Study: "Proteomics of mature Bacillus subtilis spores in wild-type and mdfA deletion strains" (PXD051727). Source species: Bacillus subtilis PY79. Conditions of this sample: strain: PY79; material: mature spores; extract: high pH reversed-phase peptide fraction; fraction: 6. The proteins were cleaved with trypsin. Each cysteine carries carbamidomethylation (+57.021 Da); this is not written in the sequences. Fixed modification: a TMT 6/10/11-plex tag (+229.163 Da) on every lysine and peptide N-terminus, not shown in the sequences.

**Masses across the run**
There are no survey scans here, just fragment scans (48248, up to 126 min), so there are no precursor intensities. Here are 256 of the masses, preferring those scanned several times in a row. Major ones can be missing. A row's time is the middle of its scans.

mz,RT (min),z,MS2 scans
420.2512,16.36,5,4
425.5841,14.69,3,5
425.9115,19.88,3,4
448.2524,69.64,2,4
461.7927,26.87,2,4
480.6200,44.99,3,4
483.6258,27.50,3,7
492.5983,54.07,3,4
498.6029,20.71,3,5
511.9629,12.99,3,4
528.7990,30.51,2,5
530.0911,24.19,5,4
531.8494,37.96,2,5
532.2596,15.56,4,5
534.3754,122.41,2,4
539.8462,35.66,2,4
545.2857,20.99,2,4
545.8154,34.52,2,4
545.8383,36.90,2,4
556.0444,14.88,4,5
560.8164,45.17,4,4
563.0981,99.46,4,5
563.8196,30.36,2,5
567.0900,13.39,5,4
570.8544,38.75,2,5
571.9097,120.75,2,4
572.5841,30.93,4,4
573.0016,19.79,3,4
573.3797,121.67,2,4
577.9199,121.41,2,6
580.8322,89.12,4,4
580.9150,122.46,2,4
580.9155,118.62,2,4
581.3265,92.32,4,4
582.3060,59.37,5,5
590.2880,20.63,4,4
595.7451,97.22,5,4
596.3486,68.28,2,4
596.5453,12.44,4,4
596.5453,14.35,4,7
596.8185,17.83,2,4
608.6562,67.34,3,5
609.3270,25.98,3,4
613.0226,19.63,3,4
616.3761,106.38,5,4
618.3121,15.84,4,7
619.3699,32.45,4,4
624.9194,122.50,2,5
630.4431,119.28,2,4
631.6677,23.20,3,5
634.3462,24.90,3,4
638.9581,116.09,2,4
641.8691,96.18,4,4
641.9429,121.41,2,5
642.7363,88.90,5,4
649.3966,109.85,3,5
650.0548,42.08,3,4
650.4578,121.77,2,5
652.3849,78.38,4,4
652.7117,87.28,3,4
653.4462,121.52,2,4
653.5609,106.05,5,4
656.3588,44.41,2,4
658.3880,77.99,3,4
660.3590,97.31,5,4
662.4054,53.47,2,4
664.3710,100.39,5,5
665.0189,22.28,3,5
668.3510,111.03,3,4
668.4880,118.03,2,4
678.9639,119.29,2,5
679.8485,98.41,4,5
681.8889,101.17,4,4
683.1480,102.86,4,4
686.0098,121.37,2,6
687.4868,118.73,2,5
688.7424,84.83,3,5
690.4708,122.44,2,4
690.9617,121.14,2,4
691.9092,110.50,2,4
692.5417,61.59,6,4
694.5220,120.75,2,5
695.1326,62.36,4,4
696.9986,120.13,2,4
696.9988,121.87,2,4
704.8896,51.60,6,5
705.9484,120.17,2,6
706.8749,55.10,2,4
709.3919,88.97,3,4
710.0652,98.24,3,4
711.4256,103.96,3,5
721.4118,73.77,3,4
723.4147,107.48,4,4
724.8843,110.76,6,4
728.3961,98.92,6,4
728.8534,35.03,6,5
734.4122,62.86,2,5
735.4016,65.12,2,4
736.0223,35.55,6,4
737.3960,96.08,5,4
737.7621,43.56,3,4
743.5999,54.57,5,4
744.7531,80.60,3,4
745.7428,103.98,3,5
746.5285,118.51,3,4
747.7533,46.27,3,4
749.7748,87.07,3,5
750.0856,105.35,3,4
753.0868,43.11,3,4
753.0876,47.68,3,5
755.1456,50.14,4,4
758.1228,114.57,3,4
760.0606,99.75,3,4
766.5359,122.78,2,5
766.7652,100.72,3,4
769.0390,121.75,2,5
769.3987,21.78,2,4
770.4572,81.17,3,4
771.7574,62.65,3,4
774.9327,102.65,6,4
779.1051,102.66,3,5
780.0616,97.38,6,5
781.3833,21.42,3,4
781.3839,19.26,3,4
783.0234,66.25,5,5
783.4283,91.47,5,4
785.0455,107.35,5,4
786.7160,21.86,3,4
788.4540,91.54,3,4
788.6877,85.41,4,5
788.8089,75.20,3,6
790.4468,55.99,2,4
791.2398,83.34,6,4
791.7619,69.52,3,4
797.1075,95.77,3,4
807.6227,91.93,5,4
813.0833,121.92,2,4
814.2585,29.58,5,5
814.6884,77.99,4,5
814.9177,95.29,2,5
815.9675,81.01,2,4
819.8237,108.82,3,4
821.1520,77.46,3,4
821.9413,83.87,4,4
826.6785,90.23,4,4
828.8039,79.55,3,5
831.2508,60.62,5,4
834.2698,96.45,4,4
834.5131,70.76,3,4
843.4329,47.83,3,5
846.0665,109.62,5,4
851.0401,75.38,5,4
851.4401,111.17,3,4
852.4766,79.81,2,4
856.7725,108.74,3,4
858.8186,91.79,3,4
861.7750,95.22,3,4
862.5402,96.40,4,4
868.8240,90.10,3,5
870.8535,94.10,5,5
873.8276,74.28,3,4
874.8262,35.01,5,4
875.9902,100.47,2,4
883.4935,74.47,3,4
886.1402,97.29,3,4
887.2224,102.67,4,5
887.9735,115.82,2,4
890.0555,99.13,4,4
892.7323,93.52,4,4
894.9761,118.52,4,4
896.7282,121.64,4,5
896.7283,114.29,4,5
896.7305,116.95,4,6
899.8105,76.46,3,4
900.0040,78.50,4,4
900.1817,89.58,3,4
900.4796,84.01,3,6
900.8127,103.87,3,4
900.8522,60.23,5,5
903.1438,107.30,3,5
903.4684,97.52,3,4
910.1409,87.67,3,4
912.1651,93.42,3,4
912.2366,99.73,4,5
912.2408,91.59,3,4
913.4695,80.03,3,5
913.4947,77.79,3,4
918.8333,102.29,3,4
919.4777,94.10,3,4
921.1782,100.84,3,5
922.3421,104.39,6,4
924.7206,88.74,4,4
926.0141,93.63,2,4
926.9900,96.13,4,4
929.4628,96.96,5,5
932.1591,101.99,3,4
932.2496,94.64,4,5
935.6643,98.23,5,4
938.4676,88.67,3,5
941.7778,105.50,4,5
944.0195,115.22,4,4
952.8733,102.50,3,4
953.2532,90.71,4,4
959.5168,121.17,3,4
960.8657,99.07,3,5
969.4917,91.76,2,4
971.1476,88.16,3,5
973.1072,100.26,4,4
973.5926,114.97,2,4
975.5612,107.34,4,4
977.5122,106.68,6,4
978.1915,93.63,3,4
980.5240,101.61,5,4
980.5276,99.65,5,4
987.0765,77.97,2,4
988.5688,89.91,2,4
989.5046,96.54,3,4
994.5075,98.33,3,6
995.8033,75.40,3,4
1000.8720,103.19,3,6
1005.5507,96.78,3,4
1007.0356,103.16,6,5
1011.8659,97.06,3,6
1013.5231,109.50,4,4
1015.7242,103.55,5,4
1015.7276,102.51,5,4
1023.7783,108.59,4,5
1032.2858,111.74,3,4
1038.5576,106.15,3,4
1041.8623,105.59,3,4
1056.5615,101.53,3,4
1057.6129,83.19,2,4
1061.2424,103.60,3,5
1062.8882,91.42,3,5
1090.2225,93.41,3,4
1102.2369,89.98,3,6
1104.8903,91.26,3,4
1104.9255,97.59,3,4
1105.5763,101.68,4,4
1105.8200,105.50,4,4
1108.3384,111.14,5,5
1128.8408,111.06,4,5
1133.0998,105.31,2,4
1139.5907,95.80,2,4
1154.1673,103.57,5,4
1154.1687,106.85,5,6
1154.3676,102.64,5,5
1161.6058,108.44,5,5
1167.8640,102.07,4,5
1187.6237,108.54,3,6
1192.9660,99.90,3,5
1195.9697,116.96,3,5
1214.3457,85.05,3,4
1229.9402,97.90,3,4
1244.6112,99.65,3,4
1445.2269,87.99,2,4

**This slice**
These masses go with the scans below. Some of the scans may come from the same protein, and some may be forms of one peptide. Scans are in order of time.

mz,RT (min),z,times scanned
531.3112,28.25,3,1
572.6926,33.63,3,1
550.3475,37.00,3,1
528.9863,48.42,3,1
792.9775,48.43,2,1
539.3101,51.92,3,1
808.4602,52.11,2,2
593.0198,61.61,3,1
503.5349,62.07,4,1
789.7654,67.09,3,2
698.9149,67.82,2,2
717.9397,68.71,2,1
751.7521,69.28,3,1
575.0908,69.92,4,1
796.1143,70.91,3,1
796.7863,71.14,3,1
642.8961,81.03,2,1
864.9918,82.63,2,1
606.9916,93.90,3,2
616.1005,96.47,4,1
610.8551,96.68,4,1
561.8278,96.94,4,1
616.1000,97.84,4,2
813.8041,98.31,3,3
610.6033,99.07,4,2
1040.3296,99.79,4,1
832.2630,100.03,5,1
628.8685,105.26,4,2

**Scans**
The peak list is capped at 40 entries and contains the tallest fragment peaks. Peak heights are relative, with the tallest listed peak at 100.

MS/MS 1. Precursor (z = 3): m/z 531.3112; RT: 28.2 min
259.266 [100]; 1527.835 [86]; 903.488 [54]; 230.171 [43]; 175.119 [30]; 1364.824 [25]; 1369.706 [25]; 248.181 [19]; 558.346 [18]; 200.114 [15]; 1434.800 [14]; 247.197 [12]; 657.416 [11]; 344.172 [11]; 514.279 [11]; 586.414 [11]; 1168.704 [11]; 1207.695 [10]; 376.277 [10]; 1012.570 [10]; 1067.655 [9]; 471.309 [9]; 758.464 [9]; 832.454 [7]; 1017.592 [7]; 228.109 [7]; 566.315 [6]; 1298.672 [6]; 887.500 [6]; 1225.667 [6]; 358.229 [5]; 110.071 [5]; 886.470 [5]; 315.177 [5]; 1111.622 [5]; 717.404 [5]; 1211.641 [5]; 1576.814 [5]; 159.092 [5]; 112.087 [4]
Peak annotations: no assignments
Call: unassigned

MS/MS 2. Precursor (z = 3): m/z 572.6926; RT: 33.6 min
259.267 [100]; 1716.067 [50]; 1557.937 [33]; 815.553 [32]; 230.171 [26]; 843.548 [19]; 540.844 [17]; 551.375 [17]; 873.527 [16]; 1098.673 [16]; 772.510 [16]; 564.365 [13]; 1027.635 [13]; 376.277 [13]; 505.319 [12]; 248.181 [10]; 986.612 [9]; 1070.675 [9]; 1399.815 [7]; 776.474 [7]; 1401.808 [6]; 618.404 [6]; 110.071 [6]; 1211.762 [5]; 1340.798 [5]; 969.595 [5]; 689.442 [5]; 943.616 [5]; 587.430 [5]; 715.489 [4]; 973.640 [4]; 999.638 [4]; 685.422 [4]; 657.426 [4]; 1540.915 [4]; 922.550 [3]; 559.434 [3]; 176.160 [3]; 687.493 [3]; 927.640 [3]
Peak annotations: parent at 1716.07, a4 at 815.55, tag ion at 230.17, b4 at 843.55, y6 at 873.53, b7 at 1098.67, b3 at 772.51, b6 at 1027.64, y1 at 376.28, y2 at 505.32, a7 at 1070.68, y5 at 776.47, y3 at 618.40, b8 at 1211.76, b9 at 1340.80, y4 at 689.44, b1 at 587.43, b2 at 715.49, a6 at 999.64, a1 at 559.43, a2 at 687.49
Call: KQGAPSAIEK
ID confidence: high, 99%

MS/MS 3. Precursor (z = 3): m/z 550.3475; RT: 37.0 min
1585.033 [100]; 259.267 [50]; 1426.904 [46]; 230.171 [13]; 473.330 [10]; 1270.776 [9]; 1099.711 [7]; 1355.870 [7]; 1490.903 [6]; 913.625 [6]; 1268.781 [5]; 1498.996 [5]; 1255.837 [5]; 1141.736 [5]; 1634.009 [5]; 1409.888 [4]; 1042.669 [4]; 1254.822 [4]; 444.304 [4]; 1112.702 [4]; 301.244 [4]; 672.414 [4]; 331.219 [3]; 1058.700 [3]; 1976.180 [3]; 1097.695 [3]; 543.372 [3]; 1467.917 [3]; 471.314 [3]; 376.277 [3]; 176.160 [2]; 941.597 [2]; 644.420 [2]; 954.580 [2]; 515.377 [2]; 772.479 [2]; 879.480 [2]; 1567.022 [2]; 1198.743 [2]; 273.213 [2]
Peak annotations: tag ion at 230.17, y2 at 473.33, y4-CH4SO at 913.63, y6-CH4SO at 1141.74, y5-CH4SO at 1042.67, y7-CH4SO at 1254.82, b2 at 444.30, b4 at 672.41, b1 at 331.22, b3 at 543.37, y1 at 376.28, a4 at 644.42, a3 at 515.38
Call: TIVEM[+15.9949]KPK
ID confidence: fairly high, 90%

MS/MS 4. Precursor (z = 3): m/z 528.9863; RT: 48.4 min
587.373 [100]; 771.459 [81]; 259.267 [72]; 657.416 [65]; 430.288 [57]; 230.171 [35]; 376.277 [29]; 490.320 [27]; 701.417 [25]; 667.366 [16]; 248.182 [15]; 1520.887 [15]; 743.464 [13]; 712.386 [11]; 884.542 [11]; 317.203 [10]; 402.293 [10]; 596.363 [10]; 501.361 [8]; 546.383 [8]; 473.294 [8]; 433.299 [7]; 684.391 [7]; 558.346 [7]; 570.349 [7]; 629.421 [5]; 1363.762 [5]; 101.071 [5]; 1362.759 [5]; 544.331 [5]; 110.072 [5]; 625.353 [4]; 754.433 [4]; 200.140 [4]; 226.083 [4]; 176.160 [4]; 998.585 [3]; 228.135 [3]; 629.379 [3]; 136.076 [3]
Peak annotations: y3 at 587.37, b5 at 771.46, b4 at 657.42, b2 at 430.29, tag ion at 230.17, y1 at 376.28, y2 at 490.32, y4 at 701.42, a5 at 743.46, b6 at 884.54, b1 at 317.20, a2 at 402.29, a3 at 501.36, y2-NH3 at 473.29, y4-NH3 at 684.39, y3-NH3 at 570.35, a4 at 629.42, imm. Q at 101.07, b5-NH3 at 754.43, int VQ-CO at 200.14, b7 at 998.59, int VQ at 228.14
Call: SIVQNINPNK
ID confidence: high, 99%

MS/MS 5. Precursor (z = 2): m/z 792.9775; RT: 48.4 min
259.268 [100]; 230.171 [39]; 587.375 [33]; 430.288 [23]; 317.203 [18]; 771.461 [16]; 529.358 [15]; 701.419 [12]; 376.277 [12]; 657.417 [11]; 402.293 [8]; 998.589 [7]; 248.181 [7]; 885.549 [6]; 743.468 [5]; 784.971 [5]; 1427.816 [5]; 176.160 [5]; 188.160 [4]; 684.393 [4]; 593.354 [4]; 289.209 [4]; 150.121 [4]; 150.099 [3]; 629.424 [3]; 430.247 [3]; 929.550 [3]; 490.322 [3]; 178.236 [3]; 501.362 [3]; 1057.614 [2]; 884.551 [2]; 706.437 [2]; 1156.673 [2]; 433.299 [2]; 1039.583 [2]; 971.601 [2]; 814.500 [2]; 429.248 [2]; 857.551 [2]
Same neutral mass as scan 4, in a different charge state and at about the same time. Recurring here: that scan's b4, b5, b6, b7, y1, y2, y3 and y4.
Peak annotations: tag ion at 230.17, y3 at 587.38, b2 at 430.29, b1 at 317.20, b5 at 771.46, b3 at 529.36, y4 at 701.42, y1 at 376.28, b4 at 657.42, a2 at 402.29, b7 at 998.59, a5 at 743.47, y4-NH3 at 684.39, a1 at 289.21, a4 at 629.42, y2 at 490.32, a3 at 501.36, b6 at 884.55, y7-NH3 at 1039.58, y5 at 814.50
Call: SIVQNINPNK
ID confidence: high, 99%

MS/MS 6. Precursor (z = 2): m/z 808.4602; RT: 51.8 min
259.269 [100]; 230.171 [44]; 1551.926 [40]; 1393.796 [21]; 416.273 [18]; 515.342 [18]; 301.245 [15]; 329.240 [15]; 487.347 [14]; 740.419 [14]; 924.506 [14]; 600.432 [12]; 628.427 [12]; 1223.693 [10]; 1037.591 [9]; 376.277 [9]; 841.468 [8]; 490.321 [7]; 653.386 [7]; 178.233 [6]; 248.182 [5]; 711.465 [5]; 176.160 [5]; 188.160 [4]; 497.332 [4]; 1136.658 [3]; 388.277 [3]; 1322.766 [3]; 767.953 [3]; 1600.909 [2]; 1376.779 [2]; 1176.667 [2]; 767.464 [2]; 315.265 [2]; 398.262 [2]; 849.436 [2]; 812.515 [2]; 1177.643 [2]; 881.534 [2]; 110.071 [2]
Peak annotations: tag ion at 230.17, b2 at 416.27, b3 at 515.34, a1 at 301.25, b1 at 329.24, a3 at 487.35, y4 at 740.42, y6-CH4SO at 924.51, a4 at 600.43, b4 at 628.43, y9-CH4SO at 1223.69, y7-CH4SO at 1037.59, y1 at 376.28, y5 at 841.47, y2 at 490.32, y3 at 653.39, b5-CH4SO at 711.47, b3-H2O at 497.33, y8-CH4SO at 1136.66, a2 at 388.28, b2-H2O at 398.26, b6-CH4SO at 812.52
Call: VSVIM[+15.9949]TSYNK
ID confidence: high, 99%

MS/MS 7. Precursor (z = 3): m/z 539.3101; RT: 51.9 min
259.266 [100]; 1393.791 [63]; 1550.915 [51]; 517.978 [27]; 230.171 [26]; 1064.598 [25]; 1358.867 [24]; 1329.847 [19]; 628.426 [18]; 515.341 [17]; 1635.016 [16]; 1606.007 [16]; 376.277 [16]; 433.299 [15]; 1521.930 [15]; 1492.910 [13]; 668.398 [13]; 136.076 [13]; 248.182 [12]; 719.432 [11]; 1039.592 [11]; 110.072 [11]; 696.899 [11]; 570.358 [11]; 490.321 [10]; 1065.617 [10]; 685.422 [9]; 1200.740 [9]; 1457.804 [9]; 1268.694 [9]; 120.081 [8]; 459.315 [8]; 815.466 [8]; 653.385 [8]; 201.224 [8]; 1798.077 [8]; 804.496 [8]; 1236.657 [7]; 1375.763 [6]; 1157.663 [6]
Same neutral mass as scan 6, at another charge and at about the same time. The peaks in common include that scan's b3, b4, y1, y2 and y3.
Peak annotations: parent-CH4SO³⁺ at 517.98, tag ion at 230.17, b4 at 628.43, b3 at 515.34, y1 at 376.28, imm. Y at 136.08, y2 at 490.32, y3 at 653.39
Call: VSVIM[+15.9949]TSYNK
ID confidence: fairly high, 90%

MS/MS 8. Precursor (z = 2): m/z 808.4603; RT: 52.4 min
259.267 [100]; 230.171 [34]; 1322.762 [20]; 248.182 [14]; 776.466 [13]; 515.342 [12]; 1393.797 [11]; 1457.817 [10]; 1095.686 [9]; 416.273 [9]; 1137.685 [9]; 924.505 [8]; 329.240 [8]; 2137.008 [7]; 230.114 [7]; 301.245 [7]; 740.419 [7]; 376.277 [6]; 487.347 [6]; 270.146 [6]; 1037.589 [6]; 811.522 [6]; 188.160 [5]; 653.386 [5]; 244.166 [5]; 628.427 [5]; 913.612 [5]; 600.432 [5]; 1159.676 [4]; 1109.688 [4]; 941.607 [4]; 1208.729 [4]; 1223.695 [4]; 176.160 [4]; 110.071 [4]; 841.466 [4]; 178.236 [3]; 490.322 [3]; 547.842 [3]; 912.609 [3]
Same precursor as scan 6. Shared peaks include that scan's b2, b3, b4, y1, y2, y3, y4 and y5.
Peak annotations: tag ion at 230.17, parent-CH4SO²⁺ at 776.47, b3 at 515.34, b2 at 416.27, y6-CH4SO at 924.51, b1 at 329.24, a1 at 301.25, y4 at 740.42, y1 at 376.28, a3 at 487.35, y7-CH4SO at 1037.59, y3 at 653.39, b4 at 628.43, a4 at 600.43, y9-CH4SO at 1223.70, y5 at 841.47, y2 at 490.32
Call: VSVIM[+15.9949]TSYNK
ID confidence: high, 99%

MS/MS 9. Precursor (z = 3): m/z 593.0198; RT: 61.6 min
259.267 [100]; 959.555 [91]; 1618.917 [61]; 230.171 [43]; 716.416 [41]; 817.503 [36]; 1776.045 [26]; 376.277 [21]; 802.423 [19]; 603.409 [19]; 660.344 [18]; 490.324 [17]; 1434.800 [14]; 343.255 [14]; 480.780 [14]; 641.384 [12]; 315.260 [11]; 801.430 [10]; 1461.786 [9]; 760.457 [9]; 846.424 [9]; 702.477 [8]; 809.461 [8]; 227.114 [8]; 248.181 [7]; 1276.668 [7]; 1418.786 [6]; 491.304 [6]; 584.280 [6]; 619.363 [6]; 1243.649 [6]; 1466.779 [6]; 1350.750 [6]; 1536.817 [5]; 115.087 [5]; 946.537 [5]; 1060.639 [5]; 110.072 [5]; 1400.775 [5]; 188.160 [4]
Peak annotations: y6 at 959.56, tag ion at 230.17, y4 at 716.42, b5 at 817.50, parent at 1776.05, y1 at 376.28, b3 at 603.41, b2 at 490.32, b1 at 343.26, a1 at 315.26, b4 at 702.48, y2 at 491.30, y3 at 619.36, b7 at 1060.64, b10 at 1400.78
Call: LFLVDSRPQDK picked at isotope +1
ID confidence: high, 99%

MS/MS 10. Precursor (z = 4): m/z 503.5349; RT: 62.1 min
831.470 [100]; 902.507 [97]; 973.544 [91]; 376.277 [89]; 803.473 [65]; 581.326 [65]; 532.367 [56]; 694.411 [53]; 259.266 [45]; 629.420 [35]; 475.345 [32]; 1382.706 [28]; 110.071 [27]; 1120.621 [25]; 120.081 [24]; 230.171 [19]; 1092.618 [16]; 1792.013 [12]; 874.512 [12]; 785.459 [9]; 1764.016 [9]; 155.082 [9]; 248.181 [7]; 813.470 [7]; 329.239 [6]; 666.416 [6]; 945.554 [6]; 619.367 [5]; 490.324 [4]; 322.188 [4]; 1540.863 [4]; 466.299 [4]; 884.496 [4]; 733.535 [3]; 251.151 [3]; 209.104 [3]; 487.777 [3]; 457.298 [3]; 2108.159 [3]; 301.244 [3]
Peak annotations: b5 at 831.47, b6 at 902.51, b7 at 973.54, y1 at 376.28, a5 at 803.47, b3 at 581.33, y3 at 532.37, b4 at 694.41, y4 at 629.42, y2 at 475.35, b10 at 1382.71, imm. H at 110.07, b8 at 1120.62, imm. F at 120.08, tag ion at 230.17, a8 at 1092.62, a6 at 874.51, int PG at 155.08, b1 at 329.24, a4 at 666.42, a7 at 945.55, int LHA at 322.19, b2 at 466.30, b6-H2O at 884.50, int LH at 251.15, int HA at 209.10, a1 at 301.24
Call: VHDLHAAFFDPGVK
ID confidence: high, 99%

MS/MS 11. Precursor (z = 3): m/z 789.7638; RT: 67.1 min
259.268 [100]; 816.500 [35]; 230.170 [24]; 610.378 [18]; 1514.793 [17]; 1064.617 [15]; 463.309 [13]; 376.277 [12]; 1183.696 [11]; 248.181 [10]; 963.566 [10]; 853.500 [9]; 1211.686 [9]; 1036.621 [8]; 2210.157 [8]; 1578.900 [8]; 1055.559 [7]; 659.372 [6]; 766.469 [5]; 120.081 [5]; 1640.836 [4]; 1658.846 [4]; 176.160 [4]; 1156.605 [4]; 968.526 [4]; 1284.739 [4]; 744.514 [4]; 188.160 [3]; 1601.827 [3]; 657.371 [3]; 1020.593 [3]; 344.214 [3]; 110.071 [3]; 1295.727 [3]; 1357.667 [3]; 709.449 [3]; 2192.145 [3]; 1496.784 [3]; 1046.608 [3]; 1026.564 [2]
Peak annotations: b3 at 816.50, tag ion at 230.17, y3 at 610.38, b9 at 1514.79, b5 at 1064.62, y2 at 463.31, y1 at 376.28, a6 at 1183.70, b4 at 963.57, y6 at 853.50, b6 at 1211.69, a5 at 1036.62, y8 at 1055.56, y5 at 766.47, imm. F at 120.08, b11-H2O at 1640.84, b11 at 1658.85, y9 at 1156.61, y7 at 968.53, b10 at 1601.83, b1 at 344.21, y4 at 709.45, b9-H2O at 1496.78, b5-H2O at 1046.61
Call: NKDFTFTSDSGVFSK
ID confidence: high, 99%

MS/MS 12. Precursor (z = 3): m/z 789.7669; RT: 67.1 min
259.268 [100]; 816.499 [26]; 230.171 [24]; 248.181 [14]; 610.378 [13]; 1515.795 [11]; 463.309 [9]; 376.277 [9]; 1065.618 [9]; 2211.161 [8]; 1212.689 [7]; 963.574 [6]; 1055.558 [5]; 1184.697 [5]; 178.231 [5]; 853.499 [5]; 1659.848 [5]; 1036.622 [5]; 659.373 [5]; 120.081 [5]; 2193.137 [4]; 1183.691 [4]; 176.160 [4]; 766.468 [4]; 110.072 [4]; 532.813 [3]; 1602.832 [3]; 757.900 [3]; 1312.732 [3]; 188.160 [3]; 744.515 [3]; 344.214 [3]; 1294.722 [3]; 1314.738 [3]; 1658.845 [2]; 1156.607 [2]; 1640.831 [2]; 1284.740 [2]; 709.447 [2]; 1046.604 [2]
The same precursor as scan 11 and at about the same time. Recurring here: that scan's y1, y2, y3, y4, y5, y6, y8 and y9.
Peak annotations: b3 at 816.50, tag ion at 230.17, y3 at 610.38, y2 at 463.31, y1 at 376.28, b4 at 963.57, y8 at 1055.56, y6 at 853.50, imm. F at 120.08, y5 at 766.47, b5²⁺ at 532.81, b9²⁺ at 757.90, b7 at 1312.73, b1 at 344.21, b7-H2O at 1294.72, b11 at 1658.85, y9 at 1156.61, b11-H2O at 1640.83, a7 at 1284.74, y4 at 709.45, b5-H2O at 1046.60
Call: NKDFTFTSDSGVFSK
ID confidence: high, 99%

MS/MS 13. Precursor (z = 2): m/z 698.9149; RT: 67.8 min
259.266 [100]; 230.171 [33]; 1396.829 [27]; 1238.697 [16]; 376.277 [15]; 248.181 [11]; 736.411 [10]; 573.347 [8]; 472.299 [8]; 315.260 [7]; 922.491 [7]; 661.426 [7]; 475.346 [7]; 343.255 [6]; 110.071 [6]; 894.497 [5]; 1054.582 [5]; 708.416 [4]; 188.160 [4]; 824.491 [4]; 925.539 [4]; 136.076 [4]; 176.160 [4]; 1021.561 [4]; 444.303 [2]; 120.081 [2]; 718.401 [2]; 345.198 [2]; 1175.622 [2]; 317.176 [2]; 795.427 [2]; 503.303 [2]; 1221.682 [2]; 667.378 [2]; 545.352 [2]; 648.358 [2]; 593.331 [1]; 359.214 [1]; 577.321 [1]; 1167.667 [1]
Peak annotations: tag ion at 230.17, parent at 1396.83, y1 at 376.28, b4 at 736.41, b3 at 573.35, b2 at 472.30, a1 at 315.26, b5 at 922.49, y3 at 661.43, y2 at 475.35, b1 at 343.26, a5 at 894.50, y6 at 1054.58, a4 at 708.42, y4 at 824.49, y5 at 925.54, imm. Y at 136.08, b6 at 1021.56, a2 at 444.30, b4-H2O at 718.40, a3 at 545.35
Call: IETYWVK
ID confidence: high, 99%

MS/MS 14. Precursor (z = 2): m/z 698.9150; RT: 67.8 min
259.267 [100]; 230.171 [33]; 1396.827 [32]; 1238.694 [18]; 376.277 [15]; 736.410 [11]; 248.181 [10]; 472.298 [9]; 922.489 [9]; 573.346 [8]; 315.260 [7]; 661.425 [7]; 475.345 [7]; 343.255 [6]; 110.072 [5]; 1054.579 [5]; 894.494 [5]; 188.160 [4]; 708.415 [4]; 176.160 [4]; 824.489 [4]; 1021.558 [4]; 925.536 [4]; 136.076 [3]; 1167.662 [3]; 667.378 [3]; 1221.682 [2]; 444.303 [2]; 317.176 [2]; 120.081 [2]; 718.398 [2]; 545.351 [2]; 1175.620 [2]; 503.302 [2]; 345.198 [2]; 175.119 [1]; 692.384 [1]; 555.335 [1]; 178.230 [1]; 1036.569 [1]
The same precursor as scan 13 and at about the same time. The peaks in common include that scan's b5, b6, y1, y2, y3, y4, y5 and y6.
Peak annotations: tag ion at 230.17, parent at 1396.83, y1 at 376.28, b4 at 736.41, b2 at 472.30, b5 at 922.49, b3 at 573.35, a1 at 315.26, y3 at 661.43, y2 at 475.35, b1 at 343.26, y6 at 1054.58, a5 at 894.49, a4 at 708.42, y4 at 824.49, b6 at 1021.56, y5 at 925.54, imm. Y at 136.08, a2 at 444.30, b4-H2O at 718.40, a3 at 545.35, b3-H2O at 555.34, y6-H2O at 1036.57
Call: IETYWVK
ID confidence: high, 99%

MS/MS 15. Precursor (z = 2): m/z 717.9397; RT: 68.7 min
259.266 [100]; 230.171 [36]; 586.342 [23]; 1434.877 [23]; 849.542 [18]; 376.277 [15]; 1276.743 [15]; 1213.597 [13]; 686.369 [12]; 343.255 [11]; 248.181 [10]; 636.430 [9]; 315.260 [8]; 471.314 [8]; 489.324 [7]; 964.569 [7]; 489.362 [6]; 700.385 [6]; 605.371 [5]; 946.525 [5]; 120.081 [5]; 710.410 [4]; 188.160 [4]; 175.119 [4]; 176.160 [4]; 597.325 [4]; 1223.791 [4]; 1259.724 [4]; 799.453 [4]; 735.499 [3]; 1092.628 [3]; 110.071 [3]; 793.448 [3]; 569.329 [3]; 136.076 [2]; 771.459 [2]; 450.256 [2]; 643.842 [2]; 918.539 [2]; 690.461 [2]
Peak annotations: tag ion at 230.17, b3 at 586.34, parent at 1434.88, y5 at 849.54, y1 at 376.28, b1 at 343.26, y3 at 636.43, a1 at 315.26, b2 at 471.31, y6 at 964.57, y2 at 489.36, b4 at 700.39, b6 at 946.53, imm. F at 120.08, b5 at 799.45, y4 at 735.50, y7 at 1092.63, a5 at 771.46
Call: LQN[+0.9840]NVFLK
ID confidence: high, 99%

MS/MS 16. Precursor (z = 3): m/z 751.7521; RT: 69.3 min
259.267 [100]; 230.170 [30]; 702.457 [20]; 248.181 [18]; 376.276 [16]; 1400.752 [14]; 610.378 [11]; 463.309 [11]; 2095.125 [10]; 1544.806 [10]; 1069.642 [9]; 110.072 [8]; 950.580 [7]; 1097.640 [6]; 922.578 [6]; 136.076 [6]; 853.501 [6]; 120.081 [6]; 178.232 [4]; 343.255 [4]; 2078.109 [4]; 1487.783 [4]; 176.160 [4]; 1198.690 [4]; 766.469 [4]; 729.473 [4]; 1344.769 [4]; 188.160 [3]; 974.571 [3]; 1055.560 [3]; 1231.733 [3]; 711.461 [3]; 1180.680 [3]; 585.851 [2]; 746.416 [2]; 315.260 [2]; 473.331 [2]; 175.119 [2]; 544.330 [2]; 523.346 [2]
Compared with scan 11, the neutral mass is about 114.04 Da lighter. The peaks in common include that scan's y1, y2, y3, y5, y6 and y8. Moved by the same mass: scan 11's b3 to 702.46 (b2 here), b5 to 950.58 (b4 here), b6 to 1097.64 (b5 here), b9 to 1400.75 (b8 here), b10 to 1487.78 (b9 here).
Peak annotations: tag ion at 230.17, b2 at 702.46, y1 at 376.28, b8 at 1400.75, y3 at 610.38, y2 at 463.31, b10 at 1544.81, a5 at 1069.64, b4 at 950.58, b5 at 1097.64, a4 at 922.58, y6 at 853.50, imm. F at 120.08, b9 at 1487.78, b6 at 1198.69, y5 at 766.47, y8 at 1055.56, b6-H2O at 1180.68
Call: KDFTFTSDSGVFSK
ID confidence: high, 99%

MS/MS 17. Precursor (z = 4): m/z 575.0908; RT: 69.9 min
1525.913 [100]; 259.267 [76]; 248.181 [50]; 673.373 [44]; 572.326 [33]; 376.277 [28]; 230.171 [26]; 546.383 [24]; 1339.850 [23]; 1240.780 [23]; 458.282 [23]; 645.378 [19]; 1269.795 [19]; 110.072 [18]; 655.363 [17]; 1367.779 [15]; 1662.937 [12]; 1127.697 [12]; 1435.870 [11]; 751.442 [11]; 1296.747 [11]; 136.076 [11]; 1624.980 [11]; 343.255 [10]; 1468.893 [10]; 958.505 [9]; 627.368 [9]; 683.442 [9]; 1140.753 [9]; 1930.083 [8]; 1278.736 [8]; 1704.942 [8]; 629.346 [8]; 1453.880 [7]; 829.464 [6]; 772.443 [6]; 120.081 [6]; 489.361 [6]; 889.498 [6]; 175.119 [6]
Peak annotations: no assignments
Call: unknown

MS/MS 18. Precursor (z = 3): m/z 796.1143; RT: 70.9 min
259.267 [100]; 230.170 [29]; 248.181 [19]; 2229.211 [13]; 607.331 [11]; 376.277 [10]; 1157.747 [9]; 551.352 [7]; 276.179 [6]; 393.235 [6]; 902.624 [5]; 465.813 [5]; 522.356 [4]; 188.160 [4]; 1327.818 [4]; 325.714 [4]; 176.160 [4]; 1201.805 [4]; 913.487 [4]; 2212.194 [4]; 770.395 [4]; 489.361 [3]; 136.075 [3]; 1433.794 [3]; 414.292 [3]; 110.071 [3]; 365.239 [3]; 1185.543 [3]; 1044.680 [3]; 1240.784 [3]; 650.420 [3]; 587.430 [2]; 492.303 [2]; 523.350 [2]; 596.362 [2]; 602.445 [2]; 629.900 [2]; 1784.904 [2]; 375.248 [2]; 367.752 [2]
Peak annotations: tag ion at 230.17, b3 at 607.33, y1 at 376.28, b1 at 393.24, y6 at 1201.81, b4 at 770.40, y2 at 489.36, imm. Y at 136.08, a1 at 365.24, b7 at 1185.54, b2 at 492.30, y3 at 602.45, b10 at 1784.90
Call: YVDYWNDKNQLIK
ID confidence: high, 99%

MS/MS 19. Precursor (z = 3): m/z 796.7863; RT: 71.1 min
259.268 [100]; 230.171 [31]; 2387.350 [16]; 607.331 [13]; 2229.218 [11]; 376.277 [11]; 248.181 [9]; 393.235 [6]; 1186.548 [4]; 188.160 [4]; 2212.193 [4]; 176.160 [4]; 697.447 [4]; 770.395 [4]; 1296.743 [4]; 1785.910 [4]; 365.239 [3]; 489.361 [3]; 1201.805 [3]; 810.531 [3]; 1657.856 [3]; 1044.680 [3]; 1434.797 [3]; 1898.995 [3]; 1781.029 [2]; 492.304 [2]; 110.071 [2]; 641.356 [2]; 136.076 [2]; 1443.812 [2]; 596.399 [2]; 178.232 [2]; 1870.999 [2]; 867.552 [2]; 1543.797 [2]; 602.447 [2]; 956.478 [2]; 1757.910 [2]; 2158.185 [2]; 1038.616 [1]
Peak annotations: tag ion at 230.17, b3 at 607.33, y1 at 376.28, b1 at 393.24, b7 at 1186.55, b4 at 770.40, b10 at 1785.91, a1 at 365.24, y2 at 489.36, y6 at 1201.81, b9 at 1657.86, b11 at 1899.00, y10 at 1781.03, b2 at 492.30, imm. Y at 136.08, b8 at 1543.80, y3 at 602.45, b5 at 956.48, a10 at 1757.91
Call: YVDYWN[+0.9840]DKNQLIK picked at isotope +1
ID confidence: medium, 70%
Lower-ranked matches: YVDYWNDKNQLIK picked at isotope +2 - very low, 15%
Deamidation and a 13C precursor both add about 1 Da.

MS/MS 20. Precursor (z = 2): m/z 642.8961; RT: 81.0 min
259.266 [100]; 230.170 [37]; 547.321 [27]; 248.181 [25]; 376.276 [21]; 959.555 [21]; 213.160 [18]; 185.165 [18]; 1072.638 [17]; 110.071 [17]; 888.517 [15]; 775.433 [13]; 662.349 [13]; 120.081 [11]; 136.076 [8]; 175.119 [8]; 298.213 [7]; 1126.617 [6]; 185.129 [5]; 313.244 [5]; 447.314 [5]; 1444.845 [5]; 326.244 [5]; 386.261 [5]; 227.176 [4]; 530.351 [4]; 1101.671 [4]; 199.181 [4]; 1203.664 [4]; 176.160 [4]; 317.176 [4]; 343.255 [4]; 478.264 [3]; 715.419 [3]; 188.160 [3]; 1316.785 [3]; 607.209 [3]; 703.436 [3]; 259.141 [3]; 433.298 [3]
Peak annotations: no assignments
Call: not identified

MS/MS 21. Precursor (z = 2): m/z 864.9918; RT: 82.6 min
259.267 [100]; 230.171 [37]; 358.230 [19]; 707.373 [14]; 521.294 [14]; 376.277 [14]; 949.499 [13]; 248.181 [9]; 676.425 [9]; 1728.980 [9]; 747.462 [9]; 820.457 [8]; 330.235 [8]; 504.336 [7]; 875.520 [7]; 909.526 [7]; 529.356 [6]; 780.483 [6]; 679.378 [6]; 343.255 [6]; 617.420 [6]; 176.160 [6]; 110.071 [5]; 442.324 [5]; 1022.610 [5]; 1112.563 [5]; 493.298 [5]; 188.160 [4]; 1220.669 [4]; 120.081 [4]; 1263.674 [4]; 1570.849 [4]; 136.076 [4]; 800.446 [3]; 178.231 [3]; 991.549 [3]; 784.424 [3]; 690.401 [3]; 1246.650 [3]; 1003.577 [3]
Peak annotations: tag ion at 230.17, b1 at 358.23, b3 at 707.37, b2 at 521.29, y1 at 376.28, b5 at 949.50, parent at 1728.98, b4 at 820.46, a1 at 330.24, y2 at 504.34, y5 at 909.53, y4 at 780.48, a3 at 679.38, y3 at 617.42, y6 at 1022.61, b6 at 1112.56, a2 at 493.30, imm. Y at 136.08
Call: QYWIEYLQK
ID confidence: high, 99%
Probably mixed in: LVSFAQQNM[+15.9949]GGGQF/2 at m/z 864.94, with b2 at 442.32, b3 at 529.36, b4 at 676.43, b5 at 747.46, b6 at 875.52, b7 at 1003.58

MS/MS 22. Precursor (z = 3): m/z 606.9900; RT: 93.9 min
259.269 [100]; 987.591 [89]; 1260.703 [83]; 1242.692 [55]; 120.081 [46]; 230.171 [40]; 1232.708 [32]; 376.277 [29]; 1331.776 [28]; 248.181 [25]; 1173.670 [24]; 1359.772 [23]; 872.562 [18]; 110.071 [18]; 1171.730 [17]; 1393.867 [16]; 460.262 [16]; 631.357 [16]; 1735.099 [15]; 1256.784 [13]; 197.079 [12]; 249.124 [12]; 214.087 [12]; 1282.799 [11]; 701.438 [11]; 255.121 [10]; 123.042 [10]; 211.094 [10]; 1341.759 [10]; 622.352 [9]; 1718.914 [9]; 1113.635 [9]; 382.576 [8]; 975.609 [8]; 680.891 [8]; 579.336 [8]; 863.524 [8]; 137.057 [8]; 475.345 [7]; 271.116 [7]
Peak annotations: b5 at 987.59, b7 at 1260.70, b7-H2O at 1242.69, imm. F at 120.08, tag ion at 230.17, a7 at 1232.71, a8 at 1331.78, b6 at 1173.67, b8 at 1359.77, b4 at 872.56, y2-CH4SO at 249.12, b8-H2O at 1341.76
Call: AVKDDWSVFM[+15.9949]F
ID confidence: fairly high, 95%

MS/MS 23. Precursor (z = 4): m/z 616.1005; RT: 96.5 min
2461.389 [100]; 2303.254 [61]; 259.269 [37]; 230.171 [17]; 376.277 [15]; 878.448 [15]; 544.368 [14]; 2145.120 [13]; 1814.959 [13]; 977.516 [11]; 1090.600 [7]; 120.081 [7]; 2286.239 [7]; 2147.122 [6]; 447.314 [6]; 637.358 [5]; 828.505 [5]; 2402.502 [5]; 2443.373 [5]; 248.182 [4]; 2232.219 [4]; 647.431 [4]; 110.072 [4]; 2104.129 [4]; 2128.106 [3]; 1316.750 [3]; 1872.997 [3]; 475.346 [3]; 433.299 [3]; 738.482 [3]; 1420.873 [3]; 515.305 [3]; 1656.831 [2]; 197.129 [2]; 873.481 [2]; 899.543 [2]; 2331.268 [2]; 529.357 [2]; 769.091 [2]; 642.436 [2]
Peak annotations: parent at 2461.39, tag ion at 230.17, y1 at 376.28, y13-H2O²⁺ at 878.45, b11 at 1814.96, imm. F at 120.08, y2 at 447.31, y9²⁺ at 637.36, y4 at 647.43, b7 at 1316.75
Call: TKEEIEQFLTDSLAK + a sodium ion in place of a proton (+21.982 Da) (site open)
ID confidence: low, 40%
Lower-ranked matches: none of these - low, 60%

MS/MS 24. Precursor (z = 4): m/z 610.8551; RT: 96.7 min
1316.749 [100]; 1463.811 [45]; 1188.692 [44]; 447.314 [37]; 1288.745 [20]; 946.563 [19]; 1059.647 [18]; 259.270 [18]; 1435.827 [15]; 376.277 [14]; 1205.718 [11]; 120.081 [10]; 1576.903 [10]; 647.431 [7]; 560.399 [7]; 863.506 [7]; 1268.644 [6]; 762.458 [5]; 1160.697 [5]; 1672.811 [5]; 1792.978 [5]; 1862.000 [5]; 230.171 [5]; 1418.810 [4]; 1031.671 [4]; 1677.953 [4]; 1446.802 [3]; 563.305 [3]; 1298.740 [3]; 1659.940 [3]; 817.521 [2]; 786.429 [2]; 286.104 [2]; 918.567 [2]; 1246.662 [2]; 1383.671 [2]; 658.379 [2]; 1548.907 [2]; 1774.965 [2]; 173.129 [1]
Peak annotations: b7 at 1316.75, b8 at 1463.81, b6 at 1188.69, y2 at 447.31, b4 at 946.56, b5 at 1059.65, a8 at 1435.83, y1 at 376.28, imm. F at 120.08, b9 at 1576.90, y4 at 647.43, y3 at 560.40, y6 at 863.51, y5 at 762.46, a6 at 1160.70, b11 at 1792.98, b12-H2O at 1862.00, tag ion at 230.17, b10 at 1677.95, b8-NH3 at 1446.80, b7-H2O at 1298.74, b10-H2O at 1659.94, b3 at 817.52, a4 at 918.57, a9 at 1548.91, b11-H2O at 1774.97
Call: TKEEIEQFLTDSLAK picked at isotope +1
ID confidence: high, 99%

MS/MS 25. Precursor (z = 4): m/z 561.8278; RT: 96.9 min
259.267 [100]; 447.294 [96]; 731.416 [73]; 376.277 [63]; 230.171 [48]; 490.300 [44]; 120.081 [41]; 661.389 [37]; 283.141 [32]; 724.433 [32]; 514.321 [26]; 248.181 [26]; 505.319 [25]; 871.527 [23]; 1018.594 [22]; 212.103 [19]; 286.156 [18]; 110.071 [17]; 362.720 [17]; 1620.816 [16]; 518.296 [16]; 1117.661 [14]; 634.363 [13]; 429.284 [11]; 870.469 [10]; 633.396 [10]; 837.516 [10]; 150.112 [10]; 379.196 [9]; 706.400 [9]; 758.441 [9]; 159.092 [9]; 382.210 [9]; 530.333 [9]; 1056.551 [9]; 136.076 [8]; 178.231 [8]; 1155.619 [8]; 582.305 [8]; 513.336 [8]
Peak annotations: y4 at 731.42, y1 at 376.28, tag ion at 230.17, imm. F at 120.08, b4 at 661.39, int PNA at 283.14, b3 at 514.32, y2 at 505.32, b6 at 871.53, b7 at 1018.59, b8 at 1117.66, y3 at 634.36, a4 at 633.40, b5 at 758.44, int VPNA at 382.21
Call: VQGFPIFVPNALPEEK picked at isotope +1
ID confidence: high, 98%

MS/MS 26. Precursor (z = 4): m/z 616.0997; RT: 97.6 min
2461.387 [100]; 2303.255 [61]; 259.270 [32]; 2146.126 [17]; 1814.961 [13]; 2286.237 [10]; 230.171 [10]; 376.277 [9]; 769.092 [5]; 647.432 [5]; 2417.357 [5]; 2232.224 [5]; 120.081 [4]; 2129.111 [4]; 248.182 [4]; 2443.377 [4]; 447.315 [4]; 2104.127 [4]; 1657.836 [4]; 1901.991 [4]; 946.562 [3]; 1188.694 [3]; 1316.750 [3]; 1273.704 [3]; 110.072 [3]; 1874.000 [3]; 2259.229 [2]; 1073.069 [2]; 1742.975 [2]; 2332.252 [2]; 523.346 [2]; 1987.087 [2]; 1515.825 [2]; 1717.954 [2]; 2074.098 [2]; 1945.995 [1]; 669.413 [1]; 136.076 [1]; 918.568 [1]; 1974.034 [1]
Peak annotations: parent at 2461.39, b11 at 1814.96, tag ion at 230.17, y1 at 376.28, y4 at 647.43, imm. F at 120.08, y2 at 447.32, b12 at 1901.99, b4 at 946.56, b6 at 1188.69, b7 at 1316.75, y9 at 1273.70, a12 at 1874.00, y11 at 1515.83, a4 at 918.57
Call: TKEEIEQFLTDSLAK, carrying a sodium ion in place of a proton (+21.982 Da) at an undetermined site
ID confidence: fairly high, 90%

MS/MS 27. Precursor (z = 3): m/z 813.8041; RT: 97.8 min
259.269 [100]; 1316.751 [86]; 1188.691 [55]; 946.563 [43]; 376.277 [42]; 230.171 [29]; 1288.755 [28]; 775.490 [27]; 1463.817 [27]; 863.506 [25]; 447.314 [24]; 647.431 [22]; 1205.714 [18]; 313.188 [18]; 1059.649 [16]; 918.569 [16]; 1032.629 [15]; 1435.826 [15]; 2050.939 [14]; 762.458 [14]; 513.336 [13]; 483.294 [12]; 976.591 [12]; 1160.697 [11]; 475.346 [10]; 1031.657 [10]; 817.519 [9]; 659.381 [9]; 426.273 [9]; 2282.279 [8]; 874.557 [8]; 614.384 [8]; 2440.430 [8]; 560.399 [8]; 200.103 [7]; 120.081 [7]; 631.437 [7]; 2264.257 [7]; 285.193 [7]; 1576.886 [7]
Compared with scan 26, the neutral mass is about 21.98 Da lighter. Shared peaks include that scan's b4, b6, b7, y1, y2 and y4.
Peak annotations: b7 at 1316.75, b6 at 1188.69, b4 at 946.56, y1 at 376.28, tag ion at 230.17, a7 at 1288.76, b8 at 1463.82, y6 at 863.51, y2 at 447.31, y4 at 647.43, b5 at 1059.65, a4 at 918.57, a8 at 1435.83, y5 at 762.46, y7 at 976.59, a6 at 1160.70, a5 at 1031.66, b3 at 817.52, y3 at 560.40, imm. F at 120.08
Call: TKEEIEQFLTDSLAK
ID confidence: high, 99%

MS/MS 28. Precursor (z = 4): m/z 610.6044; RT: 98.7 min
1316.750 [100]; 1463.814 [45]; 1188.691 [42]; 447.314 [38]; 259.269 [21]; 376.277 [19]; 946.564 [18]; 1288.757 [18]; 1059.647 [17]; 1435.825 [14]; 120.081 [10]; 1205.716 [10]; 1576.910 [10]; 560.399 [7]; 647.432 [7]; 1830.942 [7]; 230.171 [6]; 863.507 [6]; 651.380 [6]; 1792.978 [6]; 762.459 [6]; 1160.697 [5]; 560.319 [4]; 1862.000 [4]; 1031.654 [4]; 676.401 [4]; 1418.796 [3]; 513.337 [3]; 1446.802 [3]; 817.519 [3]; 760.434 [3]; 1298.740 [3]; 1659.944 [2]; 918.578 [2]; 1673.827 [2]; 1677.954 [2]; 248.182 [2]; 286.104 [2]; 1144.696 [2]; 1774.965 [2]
The same neutral mass as scan 27, at another charge. Recurring here: scan 27's b7, b8, y1, y2, y3, y4, y5 and y6.
Peak annotations: b7 at 1316.75, b8 at 1463.81, b6 at 1188.69, y2 at 447.31, y1 at 376.28, b4 at 946.56, a7 at 1288.76, b5 at 1059.65, a8 at 1435.83, imm. F at 120.08, b9 at 1576.91, y3 at 560.40, y4 at 647.43, tag ion at 230.17, y6 at 863.51, b11 at 1792.98, y5 at 762.46, a6 at 1160.70, b12-H2O at 1862.00, a5 at 1031.65, b8-NH3 at 1446.80, b3 at 817.52, b7-H2O at 1298.74, b10-H2O at 1659.94, b10 at 1677.95, b11-H2O at 1774.97
Call: TKEEIEQFLTDSLAK
ID confidence: high, 99%

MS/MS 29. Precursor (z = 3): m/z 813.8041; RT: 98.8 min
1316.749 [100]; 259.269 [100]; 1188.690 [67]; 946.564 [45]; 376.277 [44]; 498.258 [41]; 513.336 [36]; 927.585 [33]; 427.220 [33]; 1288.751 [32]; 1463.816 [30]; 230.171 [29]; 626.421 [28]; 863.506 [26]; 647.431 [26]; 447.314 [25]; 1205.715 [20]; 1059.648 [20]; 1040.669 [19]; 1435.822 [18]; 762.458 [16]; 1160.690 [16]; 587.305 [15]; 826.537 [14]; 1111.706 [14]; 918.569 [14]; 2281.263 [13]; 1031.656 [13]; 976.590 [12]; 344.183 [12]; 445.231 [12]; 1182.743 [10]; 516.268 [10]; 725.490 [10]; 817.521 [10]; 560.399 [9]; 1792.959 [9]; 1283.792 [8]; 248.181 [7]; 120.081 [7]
The same precursor as scan 27. The peaks in common include that scan's b8, y1, y2, y3, y4, y5, y6 and y7.
Peak annotations: b7 at 1316.75, b6 at 1188.69, b4 at 946.56, y1 at 376.28, a7 at 1288.75, b8 at 1463.82, tag ion at 230.17, y6 at 863.51, y4 at 647.43, y2 at 447.31, b5 at 1059.65, a8 at 1435.82, y5 at 762.46, a6 at 1160.69, a4 at 918.57, a5 at 1031.66, y7 at 976.59, b3 at 817.52, y3 at 560.40, imm. F at 120.08
Call: TKEEIEQFLTDSLAK
ID confidence: high, 99%

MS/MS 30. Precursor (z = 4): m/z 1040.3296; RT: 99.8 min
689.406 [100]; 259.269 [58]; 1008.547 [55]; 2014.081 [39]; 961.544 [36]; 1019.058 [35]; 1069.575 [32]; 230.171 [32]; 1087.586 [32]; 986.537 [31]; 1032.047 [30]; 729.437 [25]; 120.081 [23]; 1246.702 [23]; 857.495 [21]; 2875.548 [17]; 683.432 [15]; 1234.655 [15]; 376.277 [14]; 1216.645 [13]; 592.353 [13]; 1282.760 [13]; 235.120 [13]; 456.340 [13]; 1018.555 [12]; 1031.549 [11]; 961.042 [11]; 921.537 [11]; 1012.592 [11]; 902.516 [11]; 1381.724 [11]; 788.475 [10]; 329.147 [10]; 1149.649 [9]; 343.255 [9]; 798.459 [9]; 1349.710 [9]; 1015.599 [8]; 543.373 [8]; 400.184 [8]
Peak annotations: y4 at 689.41, b8-H2O at 1069.58, tag ion at 230.17, b8 at 1087.59, b7 at 986.54, b5 at 729.44, imm. F at 120.08, b6 at 857.50, b21 at 2875.55, int IDKP at 683.43, b9 at 1234.66, y1 at 376.28, b9-H2O at 1216.65, y3 at 592.35, y10 at 1282.76, int PH at 235.12, b2 at 456.34, int PHTIDK at 921.54, y6 at 902.52, b10 at 1381.72, y5 at 788.48, b1 at 343.26, y7 at 1015.60, b3 at 543.37
Call: LISGEQETFFFTPHTIDKPLDPAVLNVPSEK picked at isotope +1
ID confidence: high, 99%

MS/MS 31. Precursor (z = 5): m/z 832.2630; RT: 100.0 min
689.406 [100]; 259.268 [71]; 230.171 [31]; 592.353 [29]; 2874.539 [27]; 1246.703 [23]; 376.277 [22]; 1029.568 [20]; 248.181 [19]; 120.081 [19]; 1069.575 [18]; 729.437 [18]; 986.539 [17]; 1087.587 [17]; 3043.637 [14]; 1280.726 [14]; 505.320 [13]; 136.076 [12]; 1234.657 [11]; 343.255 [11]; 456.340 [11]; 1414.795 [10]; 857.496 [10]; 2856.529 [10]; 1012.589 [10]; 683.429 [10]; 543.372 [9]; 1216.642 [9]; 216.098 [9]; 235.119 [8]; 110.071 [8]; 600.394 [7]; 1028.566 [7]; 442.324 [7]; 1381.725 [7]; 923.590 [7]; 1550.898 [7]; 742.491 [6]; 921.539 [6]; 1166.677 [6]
Peak annotations: y4 at 689.41, tag ion at 230.17, y3 at 592.35, y1 at 376.28, imm. F at 120.08, b8-H2O at 1069.58, b5 at 729.44, b7 at 986.54, b8 at 1087.59, b23 at 3043.64, y2 at 505.32, b9 at 1234.66, b1 at 343.26, b2 at 456.34, b6 at 857.50, int IDKP at 683.43, b3 at 543.37, b9-H2O at 1216.64, int PH at 235.12, imm. H at 110.07, b4 at 600.39, b10 at 1381.73, int PHTIDK at 921.54
Call: LISGEQETFFFTPHTIDKPLDPAVLNVPSEK
ID confidence: high, 99%

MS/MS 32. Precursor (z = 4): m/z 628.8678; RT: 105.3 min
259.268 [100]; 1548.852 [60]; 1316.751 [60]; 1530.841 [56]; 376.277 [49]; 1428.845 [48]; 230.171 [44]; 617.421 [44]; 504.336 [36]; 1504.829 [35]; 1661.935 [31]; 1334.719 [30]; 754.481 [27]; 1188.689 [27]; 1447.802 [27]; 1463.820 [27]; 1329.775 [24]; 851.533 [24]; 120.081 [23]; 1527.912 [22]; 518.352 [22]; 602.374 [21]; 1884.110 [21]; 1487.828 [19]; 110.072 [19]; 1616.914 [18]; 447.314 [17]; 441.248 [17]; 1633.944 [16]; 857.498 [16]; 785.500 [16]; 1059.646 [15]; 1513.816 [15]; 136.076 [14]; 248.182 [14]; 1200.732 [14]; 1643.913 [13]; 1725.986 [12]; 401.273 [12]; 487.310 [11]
Peak annotations: b7 at 1316.75, tag ion at 230.17, b6 at 1188.69, b8 at 1463.82, imm. F at 120.08, y3 at 518.35, y2 at 447.31, b5 at 1059.65
Call: TKEEIEQFLTDSLAKA picked at isotope +2
ID confidence: fairly high, 90%

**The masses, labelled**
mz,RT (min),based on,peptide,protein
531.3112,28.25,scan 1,not assigned,-
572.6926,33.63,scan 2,KQGAPSAIEK,ybxB
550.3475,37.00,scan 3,TIVEM[+15.9949]KPK,rlmCD
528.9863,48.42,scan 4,SIVQNINPNK,rlmCD
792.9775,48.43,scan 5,SIVQNINPNK,rlmCD
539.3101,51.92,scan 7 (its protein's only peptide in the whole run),VSVIM[+15.9949]TSYNK,spsA (rests on one peptide)
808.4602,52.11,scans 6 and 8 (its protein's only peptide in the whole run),VSVIM[+15.9949]TSYNK,spsA (rests on one peptide)
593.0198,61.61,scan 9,LFLVDSRPQDK picked at isotope +1,tagE
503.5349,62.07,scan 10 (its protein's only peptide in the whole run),VHDLHAAFFDPGVK,yocD (rests on one peptide)
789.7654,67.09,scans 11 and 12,NKDFTFTSDSGVFSK,ybxB
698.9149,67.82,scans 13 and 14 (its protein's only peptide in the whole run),IETYWVK,recG (rests on one peptide)
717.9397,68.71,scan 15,LQN[+0.9840]NVFLK,tagE
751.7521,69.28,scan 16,KDFTFTSDSGVFSK,ybxB
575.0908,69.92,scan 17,not assigned,-
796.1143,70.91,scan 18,YVDYWNDKNQLIK,tagE
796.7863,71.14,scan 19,YVDYWN[+0.9840]DKNQLIK picked at isotope +1 (uncertain),tagE
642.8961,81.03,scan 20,not assigned,-
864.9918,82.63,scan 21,QYWIEYLQK,tagE
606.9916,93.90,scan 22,AVKDDWSVFM[+15.9949]F,ytpP
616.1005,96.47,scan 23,TKEEIEQFLTDSLAK with a sodium ion in place of a proton (+21.982 Da); the site is not settled (only a guess),"ytpP, if the peptide is right"
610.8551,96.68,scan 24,TKEEIEQFLTDSLAK picked at isotope +1,ytpP
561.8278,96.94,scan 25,VQGFPIFVPNALPEEK picked at isotope +1,rlmCD
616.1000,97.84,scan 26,"TKEEIEQFLTDSLAK plus a sodium ion in place of a proton (+21.982 Da), site not determined",ytpP
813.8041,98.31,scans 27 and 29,TKEEIEQFLTDSLAK,ytpP
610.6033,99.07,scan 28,TKEEIEQFLTDSLAK,ytpP
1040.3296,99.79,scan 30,LISGEQETFFFTPHTIDKPLDPAVLNVPSEK picked at isotope +1,tagE
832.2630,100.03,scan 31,LISGEQETFFFTPHTIDKPLDPAVLNVPSEK,tagE
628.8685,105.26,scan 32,TKEEIEQFLTDSLAKA picked at isotope +2,ytpP

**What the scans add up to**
- Scans 2, 11, 12 and 16: 3 peptides of Uncharacterized protein YbxB (ybxB, P37872). These scans cover residues 25-39 and 167-176 of its 201 residues.
- Scans 3, 4, 5 and 25: 3 peptides of 23S rRNA (uracil-C(5))-methyltransferase RlmCD (rlmCD, O31503). These scans cover residues 30-45, 245-254 and 401-408 of its 459 residues.
- Scans 9, 15, 18, 19, 21, 30 and 31: 5 peptides of Poly(glycerol-phosphate) alpha-glucosyltransferase (tagE, P13484). These scans cover residues 147-159, 233-241, 248-258, 317-347 and 402-409 of its 673 residues.
- Scans 22, 24, 26, 27, 28, 29 and 32: 3 peptides of Thioredoxin-like protein YtpP (ytpP, O34357). These scans cover residues 13-23 and 92-107 of its 107 residues. Scan 23 may belong here too.